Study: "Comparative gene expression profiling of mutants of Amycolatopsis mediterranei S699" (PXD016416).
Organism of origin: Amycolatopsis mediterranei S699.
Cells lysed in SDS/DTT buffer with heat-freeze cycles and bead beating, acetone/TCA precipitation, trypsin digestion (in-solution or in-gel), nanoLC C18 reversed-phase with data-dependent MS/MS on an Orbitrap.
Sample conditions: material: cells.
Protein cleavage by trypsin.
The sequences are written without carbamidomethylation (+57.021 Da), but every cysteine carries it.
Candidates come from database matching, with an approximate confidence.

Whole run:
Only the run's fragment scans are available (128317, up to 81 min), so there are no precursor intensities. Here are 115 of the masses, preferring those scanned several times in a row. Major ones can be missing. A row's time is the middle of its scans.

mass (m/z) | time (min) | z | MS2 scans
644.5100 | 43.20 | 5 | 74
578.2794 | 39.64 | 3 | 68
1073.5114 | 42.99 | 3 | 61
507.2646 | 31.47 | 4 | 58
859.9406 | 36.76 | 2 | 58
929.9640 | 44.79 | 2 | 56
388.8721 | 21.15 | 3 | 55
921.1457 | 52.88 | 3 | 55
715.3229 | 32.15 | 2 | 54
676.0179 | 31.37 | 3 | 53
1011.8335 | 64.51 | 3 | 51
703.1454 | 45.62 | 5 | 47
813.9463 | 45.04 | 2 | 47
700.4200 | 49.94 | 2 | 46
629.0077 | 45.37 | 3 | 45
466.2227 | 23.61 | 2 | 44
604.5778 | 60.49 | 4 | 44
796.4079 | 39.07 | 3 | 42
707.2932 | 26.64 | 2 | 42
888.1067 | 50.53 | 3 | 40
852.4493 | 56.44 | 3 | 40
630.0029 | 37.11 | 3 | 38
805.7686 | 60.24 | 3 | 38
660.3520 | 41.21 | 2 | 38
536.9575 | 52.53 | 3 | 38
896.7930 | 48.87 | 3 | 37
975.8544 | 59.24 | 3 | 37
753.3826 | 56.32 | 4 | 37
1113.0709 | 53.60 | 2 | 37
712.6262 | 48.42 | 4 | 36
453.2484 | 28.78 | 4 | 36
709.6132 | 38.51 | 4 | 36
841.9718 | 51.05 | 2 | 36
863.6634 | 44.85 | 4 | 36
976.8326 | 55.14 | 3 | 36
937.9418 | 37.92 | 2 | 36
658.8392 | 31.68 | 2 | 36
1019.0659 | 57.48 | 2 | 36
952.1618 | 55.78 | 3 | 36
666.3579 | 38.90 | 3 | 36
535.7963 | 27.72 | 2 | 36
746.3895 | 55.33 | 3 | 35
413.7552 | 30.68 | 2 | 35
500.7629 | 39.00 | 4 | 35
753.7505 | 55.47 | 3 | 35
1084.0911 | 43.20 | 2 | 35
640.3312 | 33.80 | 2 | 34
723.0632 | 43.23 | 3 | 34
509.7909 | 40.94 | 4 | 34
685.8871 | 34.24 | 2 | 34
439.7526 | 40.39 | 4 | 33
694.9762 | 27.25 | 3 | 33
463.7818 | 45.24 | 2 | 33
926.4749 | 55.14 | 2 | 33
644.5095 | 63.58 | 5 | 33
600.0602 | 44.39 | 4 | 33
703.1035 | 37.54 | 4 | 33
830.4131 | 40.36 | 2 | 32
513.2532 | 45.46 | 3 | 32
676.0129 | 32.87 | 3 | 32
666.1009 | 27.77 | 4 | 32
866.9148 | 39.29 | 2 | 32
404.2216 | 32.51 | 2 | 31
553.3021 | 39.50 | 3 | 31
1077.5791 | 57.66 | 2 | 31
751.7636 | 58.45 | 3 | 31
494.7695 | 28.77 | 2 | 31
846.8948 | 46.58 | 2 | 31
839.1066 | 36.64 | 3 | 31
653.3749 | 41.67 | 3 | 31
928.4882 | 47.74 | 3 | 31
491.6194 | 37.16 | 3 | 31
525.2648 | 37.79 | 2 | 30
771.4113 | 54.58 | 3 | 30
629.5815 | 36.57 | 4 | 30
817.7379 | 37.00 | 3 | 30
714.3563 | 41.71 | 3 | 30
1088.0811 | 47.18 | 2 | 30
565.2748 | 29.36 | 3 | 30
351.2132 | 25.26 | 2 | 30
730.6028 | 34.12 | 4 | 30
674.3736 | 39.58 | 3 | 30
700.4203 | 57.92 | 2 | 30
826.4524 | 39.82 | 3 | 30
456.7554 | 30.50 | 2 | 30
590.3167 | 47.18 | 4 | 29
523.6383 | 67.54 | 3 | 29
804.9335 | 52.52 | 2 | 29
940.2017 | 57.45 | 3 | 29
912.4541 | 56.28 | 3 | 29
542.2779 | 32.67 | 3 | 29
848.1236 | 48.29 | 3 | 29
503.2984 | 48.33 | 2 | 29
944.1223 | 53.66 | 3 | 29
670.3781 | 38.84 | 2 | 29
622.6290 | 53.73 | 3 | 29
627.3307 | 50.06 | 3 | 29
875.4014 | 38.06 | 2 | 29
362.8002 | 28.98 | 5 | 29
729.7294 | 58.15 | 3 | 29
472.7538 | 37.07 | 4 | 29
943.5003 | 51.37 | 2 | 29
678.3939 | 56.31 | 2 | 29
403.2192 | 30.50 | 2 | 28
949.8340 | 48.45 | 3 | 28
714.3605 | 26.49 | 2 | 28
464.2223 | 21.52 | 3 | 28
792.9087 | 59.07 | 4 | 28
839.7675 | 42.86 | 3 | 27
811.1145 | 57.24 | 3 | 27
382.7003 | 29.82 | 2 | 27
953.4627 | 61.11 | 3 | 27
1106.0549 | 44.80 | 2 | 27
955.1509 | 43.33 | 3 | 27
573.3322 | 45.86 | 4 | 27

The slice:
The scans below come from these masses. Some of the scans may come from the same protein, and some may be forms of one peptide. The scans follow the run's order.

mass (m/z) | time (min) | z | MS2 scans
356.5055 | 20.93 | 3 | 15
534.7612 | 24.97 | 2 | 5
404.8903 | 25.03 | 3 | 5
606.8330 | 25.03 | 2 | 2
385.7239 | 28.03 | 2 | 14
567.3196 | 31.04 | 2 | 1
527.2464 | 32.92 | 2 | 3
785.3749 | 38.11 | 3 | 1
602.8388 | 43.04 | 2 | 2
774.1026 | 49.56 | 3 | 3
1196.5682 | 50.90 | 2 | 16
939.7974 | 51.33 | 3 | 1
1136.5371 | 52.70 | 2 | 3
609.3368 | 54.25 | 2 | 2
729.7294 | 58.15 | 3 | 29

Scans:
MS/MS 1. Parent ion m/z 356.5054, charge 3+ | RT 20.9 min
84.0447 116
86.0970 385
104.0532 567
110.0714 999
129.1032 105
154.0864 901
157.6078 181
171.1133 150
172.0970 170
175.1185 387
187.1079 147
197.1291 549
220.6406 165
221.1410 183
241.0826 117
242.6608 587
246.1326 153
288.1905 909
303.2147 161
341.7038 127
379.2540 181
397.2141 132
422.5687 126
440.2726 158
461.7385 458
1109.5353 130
Rank 1: unknown

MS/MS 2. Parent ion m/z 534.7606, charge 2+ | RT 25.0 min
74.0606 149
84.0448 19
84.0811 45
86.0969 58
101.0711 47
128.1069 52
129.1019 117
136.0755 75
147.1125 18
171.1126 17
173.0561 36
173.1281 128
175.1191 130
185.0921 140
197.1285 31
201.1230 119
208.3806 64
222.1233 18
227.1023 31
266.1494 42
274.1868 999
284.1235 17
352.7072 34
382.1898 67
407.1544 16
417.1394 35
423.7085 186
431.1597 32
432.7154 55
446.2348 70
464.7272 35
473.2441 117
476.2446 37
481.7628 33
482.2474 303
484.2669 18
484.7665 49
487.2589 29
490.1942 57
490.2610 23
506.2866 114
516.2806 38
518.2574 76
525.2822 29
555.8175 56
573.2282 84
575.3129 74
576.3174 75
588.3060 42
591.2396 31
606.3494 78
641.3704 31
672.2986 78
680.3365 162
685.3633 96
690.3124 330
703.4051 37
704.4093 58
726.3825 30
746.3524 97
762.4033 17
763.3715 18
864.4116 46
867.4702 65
Rank 1: no confident match

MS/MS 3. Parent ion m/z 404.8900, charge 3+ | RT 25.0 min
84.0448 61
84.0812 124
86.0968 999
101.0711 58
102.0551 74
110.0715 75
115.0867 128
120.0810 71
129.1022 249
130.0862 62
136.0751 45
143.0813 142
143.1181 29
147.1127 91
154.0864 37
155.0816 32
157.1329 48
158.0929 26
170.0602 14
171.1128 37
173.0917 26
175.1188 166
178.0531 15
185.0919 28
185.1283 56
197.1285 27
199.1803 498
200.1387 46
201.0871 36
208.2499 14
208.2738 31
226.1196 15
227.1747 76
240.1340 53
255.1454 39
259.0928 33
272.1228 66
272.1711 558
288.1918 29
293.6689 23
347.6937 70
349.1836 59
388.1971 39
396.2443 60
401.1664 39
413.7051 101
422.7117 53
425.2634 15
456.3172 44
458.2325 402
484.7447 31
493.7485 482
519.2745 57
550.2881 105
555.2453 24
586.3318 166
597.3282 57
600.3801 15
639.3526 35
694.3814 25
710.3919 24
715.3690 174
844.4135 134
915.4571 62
Rank 1: LIAAEEKGEPR
How sure: 0.99
Explained peaks: 84.04 is Imm-E-H2O, 84.08 is Imm-K-NH3, 86.10 is Imm-L/I, 102.06 is Imm-E, 115.09 is int. AA-CO, 143.08 is int. AA, 157.13 is int. IA-CO, 158.09 is y1-NH3+, 173.09 is int. AE-CO, 175.12 is y1+, 185.13 is int. IA, 199.18 is a2+, 201.09 is int. AE, 227.17 is b2+, 255.15 is y2-NH3+, 259.09 is int. EE, 272.12 is int. AAE, 272.17 is y2+, 293.67 is y5++, 349.18 is y6-H2O++, 401.17 is int. AAEE, 413.71 is y7-H2O++, 422.71 is y7++, 458.23 is y4+, 484.74 is y9-H2O++, 493.75 is y9++, 550.29 is y10++, 586.33 is y5+, 715.37 is y6+, 844.41 is y7+, 915.46 is y8+

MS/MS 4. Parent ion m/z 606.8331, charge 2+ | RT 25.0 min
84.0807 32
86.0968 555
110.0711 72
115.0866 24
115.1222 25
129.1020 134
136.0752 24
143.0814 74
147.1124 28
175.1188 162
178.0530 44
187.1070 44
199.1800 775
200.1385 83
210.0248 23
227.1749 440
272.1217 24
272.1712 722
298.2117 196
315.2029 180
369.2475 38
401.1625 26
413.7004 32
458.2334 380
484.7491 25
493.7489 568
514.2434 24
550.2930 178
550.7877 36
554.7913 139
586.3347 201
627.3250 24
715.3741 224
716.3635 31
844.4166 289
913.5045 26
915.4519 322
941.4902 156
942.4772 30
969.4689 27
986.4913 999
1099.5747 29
Same neutral mass as scan 3, at another charge and at about the same time. Recurring here: that scan's y2+, y4+, y5+, y6+, y7+, y8+, y9++ and y10++.
Rank 1: LIAAEEKGEPR
How sure: 0.99
Explained peaks: 84.08 is Imm-K-NH3, 86.10 is Imm-L/I, 115.09 is int. AA-CO, 143.08 is int. AA, 175.12 is y1+, 199.18 is a2+, 227.17 is b2+, 272.12 is int. AAE, 272.17 is y2+, 298.21 is b3+, 369.25 is b4+, 413.70 is y7-H2O++, 458.23 is y4+, 484.75 is y9-H2O++, 493.75 is y9++, 550.29 is y10++, 586.33 is y5+, 715.37 is y6+, 844.42 is y7+, 913.50 is a9+, 915.45 is y8+, 941.49 is b9+, 969.47 is y9-NH3+, 986.49 is y9+, 1099.57 is y10+

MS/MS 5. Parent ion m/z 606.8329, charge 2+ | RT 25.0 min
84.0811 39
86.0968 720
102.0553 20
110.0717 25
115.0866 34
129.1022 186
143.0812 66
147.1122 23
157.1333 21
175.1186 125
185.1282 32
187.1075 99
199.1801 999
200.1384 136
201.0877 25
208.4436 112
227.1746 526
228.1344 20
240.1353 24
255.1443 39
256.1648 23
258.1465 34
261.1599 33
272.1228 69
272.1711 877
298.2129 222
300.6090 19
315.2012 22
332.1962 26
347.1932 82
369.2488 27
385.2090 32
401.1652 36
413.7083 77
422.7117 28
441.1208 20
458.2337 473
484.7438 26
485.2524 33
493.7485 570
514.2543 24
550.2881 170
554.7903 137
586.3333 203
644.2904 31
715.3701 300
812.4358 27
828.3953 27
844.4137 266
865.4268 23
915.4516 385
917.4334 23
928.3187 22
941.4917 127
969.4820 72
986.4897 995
The same precursor as scan 4 and at about the same time. The peaks in common include scan 4's y4+, y5+, y6+, y7+, y8+, y9+, y9++ and y10++.
Rank 1: LIAAEEKGEPR
How sure: 0.99
Explained peaks: 84.08 is Imm-K-NH3, 86.10 is Imm-L/I, 102.06 is Imm-E, 115.09 is int. AA-CO, 143.08 is int. AA, 157.13 is int. IA-CO, 175.12 is y1+, 185.13 is int. IA, 199.18 is a2+, 201.09 is int. AE, 227.17 is b2+, 240.14 is int. EK-H2O, 255.14 is y2-NH3+, 256.16 is int. IAA, 258.15 is int. EK, 272.12 is int. AAE, 272.17 is y2+, 298.21 is b3+, 369.25 is b4+, 385.21 is int. IAAE, 401.17 is int. AAEE, 413.71 is y7-H2O++, 422.71 is y7++, 458.23 is y4+, 484.74 is y9-H2O++, 493.75 is y9++, 550.29 is y10++, 586.33 is y5+, 715.37 is y6+, 844.41 is y7+, 915.45 is y8+, 941.49 is b9+, 986.49 is y9+

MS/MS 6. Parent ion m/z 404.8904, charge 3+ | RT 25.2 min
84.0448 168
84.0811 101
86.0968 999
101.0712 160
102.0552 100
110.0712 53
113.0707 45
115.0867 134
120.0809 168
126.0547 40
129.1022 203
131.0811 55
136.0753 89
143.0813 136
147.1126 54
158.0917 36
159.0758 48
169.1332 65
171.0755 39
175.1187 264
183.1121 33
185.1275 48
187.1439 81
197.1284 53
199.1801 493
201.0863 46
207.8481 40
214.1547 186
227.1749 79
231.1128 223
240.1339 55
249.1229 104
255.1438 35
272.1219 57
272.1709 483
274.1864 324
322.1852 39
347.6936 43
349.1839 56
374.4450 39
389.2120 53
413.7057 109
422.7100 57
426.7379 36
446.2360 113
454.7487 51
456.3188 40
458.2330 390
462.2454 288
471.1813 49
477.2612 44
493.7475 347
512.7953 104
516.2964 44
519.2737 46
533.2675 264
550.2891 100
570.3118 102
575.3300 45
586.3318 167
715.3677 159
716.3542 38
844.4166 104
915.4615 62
Same precursor as scan 3 and at about the same time. Shared peaks include that scan's y2+, y4+, y5+, y6+, y7+, y7++, y9++ and y10++.
Rank 1: LIAAEEKGEPR
How sure: 0.99
Explained peaks: 84.04 is Imm-E-H2O, 84.08 is Imm-K-NH3, 86.10 is Imm-L/I, 102.06 is Imm-E, 115.09 is int. AA-CO, 143.08 is int. AA, 158.09 is y1-NH3+, 175.12 is y1+, 185.13 is int. IA, 199.18 is a2+, 201.09 is int. AE, 227.17 is b2+, 255.14 is y2-NH3+, 272.12 is int. AAE, 272.17 is y2+, 349.18 is y6-H2O++, 413.71 is y7-H2O++, 422.71 is y7++, 458.23 is y4+, 462.25 is b9-H2O++, 493.75 is y9++, 550.29 is y10++, 586.33 is y5+, 715.37 is y6+, 844.42 is y7+

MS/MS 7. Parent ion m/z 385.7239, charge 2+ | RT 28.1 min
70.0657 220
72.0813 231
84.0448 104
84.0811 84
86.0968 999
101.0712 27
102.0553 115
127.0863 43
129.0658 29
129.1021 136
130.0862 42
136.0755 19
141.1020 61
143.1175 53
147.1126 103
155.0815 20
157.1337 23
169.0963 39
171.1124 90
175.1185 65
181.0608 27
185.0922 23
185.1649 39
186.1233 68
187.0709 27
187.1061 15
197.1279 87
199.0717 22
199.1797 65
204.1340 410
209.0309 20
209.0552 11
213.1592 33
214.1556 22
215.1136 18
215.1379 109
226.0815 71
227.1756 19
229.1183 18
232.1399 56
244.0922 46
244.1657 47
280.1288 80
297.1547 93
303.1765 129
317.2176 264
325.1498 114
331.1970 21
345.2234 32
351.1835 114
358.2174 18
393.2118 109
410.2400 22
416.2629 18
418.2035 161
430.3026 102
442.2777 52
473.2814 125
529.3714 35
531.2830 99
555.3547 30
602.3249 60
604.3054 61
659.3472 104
Rank 1: ADPGLLGK
How sure: 0.90
Explained peaks: 70.07 is Imm-P, 84.08 is Imm-K-NH3, 86.10 is Imm-L/I, 129.10 is y1-H2O+, 130.09 is y1-NH3+, 147.11 is y1+, 186.12 is y2-H2O+, 187.07 is b2+, 187.11 is y2-NH3+, 204.13 is y2+, 244.17 is y5++, 317.22 is y3+, 430.30 is y4+

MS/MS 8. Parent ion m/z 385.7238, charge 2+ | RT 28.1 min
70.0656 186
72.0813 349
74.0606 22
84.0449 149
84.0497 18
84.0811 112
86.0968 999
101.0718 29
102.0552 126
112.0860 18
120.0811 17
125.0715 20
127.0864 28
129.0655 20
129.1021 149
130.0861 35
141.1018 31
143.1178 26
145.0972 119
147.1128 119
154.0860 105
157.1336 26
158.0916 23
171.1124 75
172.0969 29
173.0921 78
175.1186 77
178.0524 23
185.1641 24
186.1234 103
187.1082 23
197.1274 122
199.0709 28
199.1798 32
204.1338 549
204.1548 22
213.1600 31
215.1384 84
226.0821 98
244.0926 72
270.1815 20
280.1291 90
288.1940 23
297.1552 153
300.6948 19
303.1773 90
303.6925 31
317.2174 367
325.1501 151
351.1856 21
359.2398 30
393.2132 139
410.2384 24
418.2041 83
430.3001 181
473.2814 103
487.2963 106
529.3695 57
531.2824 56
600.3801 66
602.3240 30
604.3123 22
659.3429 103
Same precursor as scan 7 and at about the same time. Shared peaks include that scan's y1+, y2+, y3+ and y4+.
Rank 1: ADPGLLGK
How sure: 0.60
Explained peaks: 70.07 is Imm-P, 84.08 is Imm-K-NH3, 86.10 is Imm-L/I, 129.10 is y1-H2O+, 130.09 is y1-NH3+, 147.11 is y1+, 186.12 is y2-H2O+, 187.11 is y2-NH3+, 204.13 is y2+, 317.22 is y3+, 430.30 is y4+

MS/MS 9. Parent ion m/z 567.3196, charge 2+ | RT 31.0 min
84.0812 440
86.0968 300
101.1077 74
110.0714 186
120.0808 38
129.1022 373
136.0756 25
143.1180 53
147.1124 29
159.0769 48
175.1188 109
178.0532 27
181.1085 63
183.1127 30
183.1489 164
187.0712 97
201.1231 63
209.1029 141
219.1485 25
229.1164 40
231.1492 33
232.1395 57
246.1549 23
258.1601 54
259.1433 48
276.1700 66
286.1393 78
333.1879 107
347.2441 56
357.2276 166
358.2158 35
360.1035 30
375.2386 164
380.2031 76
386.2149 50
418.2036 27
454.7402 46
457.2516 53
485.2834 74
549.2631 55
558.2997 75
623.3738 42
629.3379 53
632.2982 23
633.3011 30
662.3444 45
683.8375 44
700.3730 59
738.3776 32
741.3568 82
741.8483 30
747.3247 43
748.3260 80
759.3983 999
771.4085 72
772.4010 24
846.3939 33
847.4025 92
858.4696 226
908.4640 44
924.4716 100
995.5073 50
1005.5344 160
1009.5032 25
Rank 1: KFVPLTDSAR
How sure: 0.99
Explained peaks: 84.08 is Imm-K-NH3, 86.10 is Imm-L/I, 101.11 is a1+, 120.08 is Imm-F, 159.08 is int. SA, 175.12 is y1+, 246.15 is y2+, 258.16 is b2-H2O+, 259.14 is b2-NH3+, 276.17 is b2+, 333.19 is y3+, 347.24 is a3+, 357.23 is b3-H2O+, 358.22 is b3-NH3+, 375.24 is b3+, 380.20 is y7++, 549.26 is y5+, 662.34 is y6+, 759.40 is y7+, 858.47 is y8+, 1005.53 is y9+
Probable co-eluting peptide: DAVVDVDADGR (2+), giving 187.07 is b2+, 232.14 is y2+, 286.14 is b3+, 418.20 is y4+, 632.30 is y6+, 747.32 is y7+, 846.39 is y8+

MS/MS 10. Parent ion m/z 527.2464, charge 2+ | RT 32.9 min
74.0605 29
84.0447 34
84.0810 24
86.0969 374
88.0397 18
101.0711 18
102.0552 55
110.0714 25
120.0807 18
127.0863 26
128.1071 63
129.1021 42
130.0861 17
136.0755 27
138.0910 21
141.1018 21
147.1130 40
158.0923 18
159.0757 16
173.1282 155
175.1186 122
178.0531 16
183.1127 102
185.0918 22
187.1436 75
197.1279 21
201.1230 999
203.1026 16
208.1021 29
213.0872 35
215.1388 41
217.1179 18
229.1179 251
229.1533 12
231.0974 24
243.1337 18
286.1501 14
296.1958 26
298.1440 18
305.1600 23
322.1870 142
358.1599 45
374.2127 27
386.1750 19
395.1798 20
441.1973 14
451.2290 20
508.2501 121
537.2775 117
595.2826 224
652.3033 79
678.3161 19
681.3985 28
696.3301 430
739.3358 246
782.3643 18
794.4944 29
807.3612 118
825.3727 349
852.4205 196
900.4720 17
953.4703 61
Rank 1: DLETSGEFR
How sure: 0.99
Explained peaks: 74.06 is Imm-T, 84.04 is Imm-E-H2O, 86.10 is Imm-L/I, 88.04 is a1+, 102.06 is Imm-E, 120.08 is Imm-F, 158.09 is y1-NH3+, 175.12 is y1+, 201.12 is a2+, 203.10 is int. ET-CO, 213.09 is int. ET-H2O, 215.14 is int. LE-CO, 229.12 is b2+, 231.10 is int. ET, 243.13 is int. LE, 298.14 is y5++, 305.16 is y2-NH3+, 322.19 is y2+, 358.16 is b3+, 441.20 is b4-H2O+, 451.23 is y3+, 508.25 is y4+, 595.28 is y5+, 678.32 is y6-H2O+, 696.33 is y6+, 807.36 is y7-H2O+, 825.37 is y7+
Probable co-eluting peptide: VTLSDYAQR (2+), giving 374.21 is y3+, 537.28 is y4+, 652.30 is y5+, 739.34 is y6+, 852.42 is y7+, 953.47 is y8+

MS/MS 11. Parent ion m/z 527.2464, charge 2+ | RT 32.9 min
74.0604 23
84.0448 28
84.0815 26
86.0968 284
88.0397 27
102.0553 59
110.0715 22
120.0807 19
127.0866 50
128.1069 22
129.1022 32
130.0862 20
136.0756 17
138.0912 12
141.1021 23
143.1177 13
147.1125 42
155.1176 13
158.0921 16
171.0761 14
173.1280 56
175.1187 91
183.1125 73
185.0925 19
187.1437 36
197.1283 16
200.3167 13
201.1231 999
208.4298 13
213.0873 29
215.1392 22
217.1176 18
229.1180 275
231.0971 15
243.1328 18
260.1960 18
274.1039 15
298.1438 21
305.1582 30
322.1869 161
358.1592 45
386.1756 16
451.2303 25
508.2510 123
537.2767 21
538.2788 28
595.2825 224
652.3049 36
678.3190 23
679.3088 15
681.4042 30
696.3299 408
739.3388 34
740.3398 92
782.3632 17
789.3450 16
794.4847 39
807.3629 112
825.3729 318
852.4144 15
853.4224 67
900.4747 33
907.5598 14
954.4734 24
Same precursor as scan 10 and at about the same time. Recurring here: that scan's y1+, y2+, y3+, y4+, y5+, y5++, y6+ and y7+.
Rank 1: DLETSGEFR
How sure: 0.99
Explained peaks: 74.06 is Imm-T, 84.04 is Imm-E-H2O, 86.10 is Imm-L/I, 88.04 is a1+, 102.06 is Imm-E, 120.08 is Imm-F, 158.09 is y1-NH3+, 175.12 is y1+, 201.12 is a2+, 213.09 is int. ET-H2O, 215.14 is int. LE-CO, 229.12 is b2+, 231.10 is int. ET, 243.13 is int. LE, 274.10 is int. SGE, 298.14 is y5++, 305.16 is y2-NH3+, 322.19 is y2+, 358.16 is b3+, 451.23 is y3+, 508.25 is y4+, 595.28 is y5+, 678.32 is y6-H2O+, 679.31 is y6-NH3+, 696.33 is y6+, 807.36 is y7-H2O+, 825.37 is y7+
Probable co-eluting peptide: VTLSDYAQR (2+), giving 537.28 is y4+, 652.30 is y5+, 739.34 is y6+, 852.41 is y7+

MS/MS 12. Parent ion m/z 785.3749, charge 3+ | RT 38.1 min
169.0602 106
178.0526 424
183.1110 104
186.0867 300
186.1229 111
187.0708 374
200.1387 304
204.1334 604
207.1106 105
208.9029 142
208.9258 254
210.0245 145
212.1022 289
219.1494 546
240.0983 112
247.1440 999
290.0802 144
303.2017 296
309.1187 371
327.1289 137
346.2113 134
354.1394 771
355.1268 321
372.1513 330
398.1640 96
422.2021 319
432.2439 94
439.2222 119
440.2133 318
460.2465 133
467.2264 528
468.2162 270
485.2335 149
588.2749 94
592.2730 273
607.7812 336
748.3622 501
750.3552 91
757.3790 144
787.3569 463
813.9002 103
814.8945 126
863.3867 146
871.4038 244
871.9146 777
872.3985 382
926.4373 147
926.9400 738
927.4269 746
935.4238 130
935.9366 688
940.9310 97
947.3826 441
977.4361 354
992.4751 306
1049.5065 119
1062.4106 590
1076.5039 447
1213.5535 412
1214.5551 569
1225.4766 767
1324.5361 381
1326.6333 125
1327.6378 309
Rank 1: EGANIQDNSVIHVNDGVCEVGK
How sure: 0.99
Explained peaks: 169.06 is b2-H2O+, 186.12 is y2-H2O+, 187.07 is b2+, 204.13 is y2+, 240.10 is b3-H2O+, 303.20 is y3+, 354.14 is b4-H2O+, 355.13 is b4-NH3+, 372.15 is b4+, 432.24 is y4+, 467.23 is b5-H2O+, 468.22 is b5-NH3+, 485.23 is b5+, 592.27 is y5+, 748.36 is y7+, 813.90 is y15++, 863.39 is y8+, 871.40 is y16++, 926.44 is y17-H2O++, 926.94 is y17-NH3++, 935.42 is y17++, 977.44 is y9+, 1076.50 is y10+, 1213.55 is y11+, 1214.56 is y11+ isotope, 1326.63 is y12+
Probable co-eluting peptide: VFVYDCPDDEGVR (2+), giving 247.14 is b2+, 346.21 is b3+, 460.25 is y4+, 787.36 is y7+, 947.38 is y8+, 1062.41 is y9+, 1225.48 is y10+, 1324.54 is y11+

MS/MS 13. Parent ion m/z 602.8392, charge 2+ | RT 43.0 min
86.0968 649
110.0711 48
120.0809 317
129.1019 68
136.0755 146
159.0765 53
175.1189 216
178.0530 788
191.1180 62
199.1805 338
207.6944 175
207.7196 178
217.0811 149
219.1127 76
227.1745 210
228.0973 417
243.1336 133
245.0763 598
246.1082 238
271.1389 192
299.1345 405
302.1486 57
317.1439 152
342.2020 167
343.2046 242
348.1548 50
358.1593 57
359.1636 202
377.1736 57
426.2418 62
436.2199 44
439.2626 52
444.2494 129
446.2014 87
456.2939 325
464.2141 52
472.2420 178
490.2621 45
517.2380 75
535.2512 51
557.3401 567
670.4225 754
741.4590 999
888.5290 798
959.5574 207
Rank 1: SGTAFALTPALR
How sure: 0.99
Explained peaks: 86.10 is Imm-L/I, 120.08 is Imm-F, 159.08 is int. GT, 175.12 is y1+, 191.12 is int. AF-CO, 219.11 is int. AF, 228.10 is b3-H2O+, 246.11 is b3+, 299.13 is b4-H2O+, 317.14 is b4+, 436.22 is a5+, 439.26 is y4-NH3+, 446.20 is b5-H2O+, 456.29 is y4+, 464.21 is b5+, 517.24 is b6-H2O+, 535.25 is b6+, 557.34 is y5+, 670.42 is y6+, 741.46 is y7+, 888.53 is y8+, 959.56 is y9+

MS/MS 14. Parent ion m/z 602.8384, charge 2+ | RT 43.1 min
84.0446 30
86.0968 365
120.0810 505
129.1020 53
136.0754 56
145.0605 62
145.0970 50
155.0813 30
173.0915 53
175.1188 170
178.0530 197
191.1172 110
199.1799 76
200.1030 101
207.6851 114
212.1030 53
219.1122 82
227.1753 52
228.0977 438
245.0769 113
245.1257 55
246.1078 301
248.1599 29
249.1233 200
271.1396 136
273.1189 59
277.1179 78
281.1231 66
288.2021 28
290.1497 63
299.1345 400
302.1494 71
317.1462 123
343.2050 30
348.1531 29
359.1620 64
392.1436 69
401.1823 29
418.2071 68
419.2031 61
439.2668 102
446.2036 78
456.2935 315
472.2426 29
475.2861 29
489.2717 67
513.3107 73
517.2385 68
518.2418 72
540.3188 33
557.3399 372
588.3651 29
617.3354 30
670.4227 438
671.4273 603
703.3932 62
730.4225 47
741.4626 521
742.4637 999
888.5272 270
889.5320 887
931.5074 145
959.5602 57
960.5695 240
The same precursor as scan 13 and at about the same time. Shared peaks include that scan's b4+, y1+, y4+, y5+, y6+, y7+, y8+ and y9+.
Rank 1: SGTAFALTPALR
How sure: 0.99
Explained peaks: 86.10 is Imm-L/I, 120.08 is Imm-F, 145.06 is b2+, 145.10 is int. TA-CO, 155.08 is int. TA-H2O, 173.09 is int. TA, 175.12 is y1+, 191.12 is int. AF-CO, 219.11 is int. AF, 228.10 is b3-H2O+, 246.11 is b3+, 288.20 is y2+, 290.15 is int. AFA, 299.13 is b4-H2O+, 317.15 is b4+, 439.27 is y4-NH3+, 446.20 is b5-H2O+, 456.29 is y4+, 517.24 is b6-H2O+, 540.32 is y5-NH3+, 557.34 is y5+, 670.42 is y6+, 741.46 is y7+, 888.53 is y8+, 959.56 is y9+

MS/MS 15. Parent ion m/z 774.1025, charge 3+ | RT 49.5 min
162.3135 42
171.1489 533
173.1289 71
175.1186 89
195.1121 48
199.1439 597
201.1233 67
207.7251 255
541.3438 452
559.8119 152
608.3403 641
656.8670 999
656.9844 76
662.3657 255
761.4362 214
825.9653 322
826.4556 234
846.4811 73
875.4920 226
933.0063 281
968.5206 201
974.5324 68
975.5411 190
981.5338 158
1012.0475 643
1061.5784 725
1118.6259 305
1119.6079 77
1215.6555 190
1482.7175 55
Rank 1: VVVSADVEGLTLRPDLDAPVVR
How sure: 0.99
Explained peaks: 171.15 is a2+, 175.12 is y1+, 199.14 is b2+, 541.34 is y5+, 761.44 is y14++, 825.97 is y15++, 875.49 is y16++, 933.01 is y17++, 968.52 is y18++, 974.53 is b19++, 981.53 is y9+, 1012.05 is y19++, 1061.58 is y20++, 1119.61 is y10-H2O+

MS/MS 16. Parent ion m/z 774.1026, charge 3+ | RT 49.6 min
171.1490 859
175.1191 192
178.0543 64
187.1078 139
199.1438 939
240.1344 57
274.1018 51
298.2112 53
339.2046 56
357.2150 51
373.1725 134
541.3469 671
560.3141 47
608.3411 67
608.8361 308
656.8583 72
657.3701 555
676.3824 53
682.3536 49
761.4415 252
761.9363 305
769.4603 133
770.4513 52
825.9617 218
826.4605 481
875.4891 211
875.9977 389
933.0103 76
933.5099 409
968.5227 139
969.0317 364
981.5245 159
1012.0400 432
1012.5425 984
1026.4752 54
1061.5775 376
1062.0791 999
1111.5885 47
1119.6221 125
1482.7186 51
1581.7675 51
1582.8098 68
Same precursor as scan 15 and at about the same time. The peaks in common include that scan's y9+, y14++, y15++, y16++, y17++, y18++, y19++ and y20++.
Rank 1: VVVSADVEGLTLRPDLDAPVVR
How sure: 0.99
Explained peaks: 171.15 is a2+, 175.12 is y1+, 187.11 is int. VS, 199.14 is b2+, 274.10 is int. SAD, 298.21 is b3+, 357.22 is int. VVSA, 373.17 is int. VSAD, 541.35 is y5+, 560.31 is y10-H2O++, 676.38 is y12++, 761.44 is y14++, 761.94 is y14++ isotope, 769.46 is y7+, 825.96 is y15++, 875.49 is y16++, 876.00 is y16++ isotope, 933.01 is y17++, 968.52 is y18++, 981.52 is y9+, 1012.04 is y19++, 1012.54 is y19++ isotope, 1061.58 is y20++, 1119.62 is y10-H2O+

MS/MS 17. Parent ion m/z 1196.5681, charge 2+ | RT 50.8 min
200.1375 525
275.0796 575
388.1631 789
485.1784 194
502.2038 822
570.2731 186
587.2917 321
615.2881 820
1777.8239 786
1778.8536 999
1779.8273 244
Rank 1: AWPM[Oxidation]IRFEVTEEPSAGVDGER
How sure: 0.60
Explained peaks: 502.20 is b4+, 615.29 is b5+, 1777.82 is y16+

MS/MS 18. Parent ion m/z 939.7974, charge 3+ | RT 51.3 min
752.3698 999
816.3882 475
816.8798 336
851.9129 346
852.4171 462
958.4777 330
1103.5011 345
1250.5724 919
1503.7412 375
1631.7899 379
Rank 1: EAGTSDATGIVLAGAGPVFSAGHDFGDVAK
How sure: 0.60
Explained peaks: 752.37 is y15++, 816.39 is y17++, 851.91 is y18++, 852.42 is y18++ isotope, 1103.50 is y11+, 1250.57 is y12+, 1503.74 is y15+, 1631.79 is y17+

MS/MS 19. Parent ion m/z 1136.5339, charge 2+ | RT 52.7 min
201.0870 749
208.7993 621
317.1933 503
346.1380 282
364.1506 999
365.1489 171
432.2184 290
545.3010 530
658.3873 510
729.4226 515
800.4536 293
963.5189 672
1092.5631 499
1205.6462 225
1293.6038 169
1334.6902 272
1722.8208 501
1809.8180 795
Rank 1: EAYVSGSDEELEYAALLDAAR
How sure: 0.99
Explained peaks: 201.09 is b2+, 317.19 is y3+, 346.14 is b3-H2O+, 364.15 is b3+, 432.22 is y4+, 545.30 is y5+, 658.39 is y6+, 729.42 is y7+, 800.45 is y8+, 963.52 is y9+, 1092.56 is y10+, 1205.65 is y11+, 1334.69 is y12+, 1722.82 is y16+, 1809.82 is y17+

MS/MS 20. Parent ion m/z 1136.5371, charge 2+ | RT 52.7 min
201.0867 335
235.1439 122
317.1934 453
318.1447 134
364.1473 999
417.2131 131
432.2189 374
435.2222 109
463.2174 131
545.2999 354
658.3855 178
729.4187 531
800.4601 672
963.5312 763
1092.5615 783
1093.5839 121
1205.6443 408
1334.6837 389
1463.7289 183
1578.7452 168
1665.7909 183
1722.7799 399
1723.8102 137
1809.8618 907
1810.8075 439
The same precursor as scan 19 and at about the same time. Recurring here: scan 19's y5+, y6+, y7+, y8+, y9+, y10+, y11+ and y12+.
Rank 1: EAYVSGSDEELEYAALLDAAR
How sure: 0.99
Explained peaks: 201.09 is b2+, 317.19 is y3+, 364.15 is b3+, 432.22 is y4+, 435.22 is a4+, 463.22 is b4+, 545.30 is y5+, 658.39 is y6+, 729.42 is y7+, 800.46 is y8+, 963.53 is y9+, 1092.56 is y10+, 1205.64 is y11+, 1334.68 is y12+, 1463.73 is y13+, 1578.75 is y14+, 1665.79 is y15+, 1809.86 is y17+

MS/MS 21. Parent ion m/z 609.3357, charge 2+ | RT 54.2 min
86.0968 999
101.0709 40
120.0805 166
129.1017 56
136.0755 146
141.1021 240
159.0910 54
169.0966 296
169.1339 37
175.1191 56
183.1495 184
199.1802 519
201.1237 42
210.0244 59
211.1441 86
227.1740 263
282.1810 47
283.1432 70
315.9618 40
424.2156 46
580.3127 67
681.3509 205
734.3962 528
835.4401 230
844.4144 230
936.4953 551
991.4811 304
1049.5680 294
Rank 1: APLTTPIWYR
How sure: 0.85
Explained peaks: 86.10 is Imm-L/I, 136.08 is Imm-Y, 141.10 is a2+, 159.09 is Imm-W, 169.10 is b2+, 175.12 is y1+, 183.15 is int. PL-CO, 211.14 is int. PL, 282.18 is b3+, 734.40 is y5+, 835.44 is y6+, 936.50 is y7+, 1049.57 is y8+
Probable co-eluting peptide: ILFYTGVNYK (2+), giving 227.17 is b2+, 424.22 is y3+, 681.35 is y6+, 844.41 is y7+, 991.48 is y8+

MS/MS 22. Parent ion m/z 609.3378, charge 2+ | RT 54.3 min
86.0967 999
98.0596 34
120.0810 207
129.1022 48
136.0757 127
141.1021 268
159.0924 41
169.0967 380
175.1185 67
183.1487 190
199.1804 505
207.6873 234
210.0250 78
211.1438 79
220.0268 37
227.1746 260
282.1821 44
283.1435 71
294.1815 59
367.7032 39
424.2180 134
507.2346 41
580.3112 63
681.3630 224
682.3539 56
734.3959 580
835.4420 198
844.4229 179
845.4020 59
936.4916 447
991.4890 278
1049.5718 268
The same precursor as scan 21 and at about the same time. The peaks in common include scan 21's b2+, b3+, y1+, y5+, y6+, y7+ and y8+.
Rank 1: APLTTPIWYR
How sure: 0.95
Explained peaks: 86.10 is Imm-L/I, 136.08 is Imm-Y, 141.10 is a2+, 159.09 is Imm-W, 169.10 is b2+, 175.12 is y1+, 183.15 is int. PL-CO, 211.14 is int. PL, 282.18 is b3+, 367.70 is y5++, 507.23 is y3-NH3+, 734.40 is y5+, 835.44 is y6+, 936.49 is y7+, 1049.57 is y8+
Probable co-eluting peptide: ILFYTGVNYK (2+), giving 227.17 is b2+, 424.22 is y3+, 580.31 is y5+, 844.42 is y7+, 991.49 is y8+

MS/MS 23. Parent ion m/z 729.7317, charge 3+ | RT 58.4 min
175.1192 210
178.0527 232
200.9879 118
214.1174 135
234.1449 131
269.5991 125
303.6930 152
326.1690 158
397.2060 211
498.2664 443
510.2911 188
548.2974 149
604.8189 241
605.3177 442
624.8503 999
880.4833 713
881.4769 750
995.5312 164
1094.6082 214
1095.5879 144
Rank 1: unknown

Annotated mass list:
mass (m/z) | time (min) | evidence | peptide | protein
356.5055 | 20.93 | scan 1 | unlabelled | -
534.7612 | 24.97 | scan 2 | unlabelled | -
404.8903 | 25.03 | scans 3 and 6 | LIAAEEKGEPR | Uncharacterized protein (A0A9R0P5K5)
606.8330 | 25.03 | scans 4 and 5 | LIAAEEKGEPR | Uncharacterized protein (A0A9R0P5K5)
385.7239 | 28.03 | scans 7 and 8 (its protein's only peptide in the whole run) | ADPGLLGK | CHAT domain-containing protein (A0A9R0U874) (rests on one peptide)
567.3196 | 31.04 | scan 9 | KFVPLTDSAR | Carbonic anhydrase/acetyltransferase (A0A9R0P6X3)
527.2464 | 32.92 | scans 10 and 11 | DLETSGEFR | Uncharacterized protein (A0A9R0P5K5)
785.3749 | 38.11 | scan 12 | EGANIQDNSVIHVNDGVCEVGK | Carbonic anhydrase/acetyltransferase (A0A9R0P6X3)
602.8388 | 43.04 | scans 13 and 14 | SGTAFALTPALR | Uncharacterized protein (A0A9R0P5K5)
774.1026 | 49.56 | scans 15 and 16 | VVVSADVEGLTLRPDLDAPVVR | Uncharacterized protein (A0A9R0P5K5)
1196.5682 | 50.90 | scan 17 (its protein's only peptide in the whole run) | AWPM[Oxidation]IRFEVTEEPSAGVDGER (uncertain) | DUF3145 domain-containing protein (A0A9R0NTZ6), if the peptide is right (rests on one peptide)
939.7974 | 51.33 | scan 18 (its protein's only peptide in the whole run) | EAGTSDATGIVLAGAGPVFSAGHDFGDVAK (uncertain) | Enoyl-CoA hydratase domain-containing protein 3, mitochondrial (A0A9R0UD43), if the peptide is right (rests on one peptide)
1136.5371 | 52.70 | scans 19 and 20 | EAYVSGSDEELEYAALLDAAR | Uncharacterized protein (A0A9R0P5K5)
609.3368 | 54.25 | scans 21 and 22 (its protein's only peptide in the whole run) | APLTTPIWYR | Pyridoxamine 5'-phosphate oxidase (A0A9R0NQT2) (rests on one peptide)
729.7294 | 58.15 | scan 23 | unlabelled | -

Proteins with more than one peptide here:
- Scans 3, 4, 5, 6, 10, 11, 13, 14, 15, 16, 19 and 20: 5 peptides of Uncharacterized protein (RAM_41015, A0A9R0P5K5). These scans cover residues 4-12, 15-47, 52-62 and 64-85 of its 153 residues.
- Scans 9 and 12: 2 peptides of Carbonic anhydrase/acetyltransferase (RAM_44950, A0A9R0P6X3). These scans cover residues 54-75 and 139-148 of its 172 residues.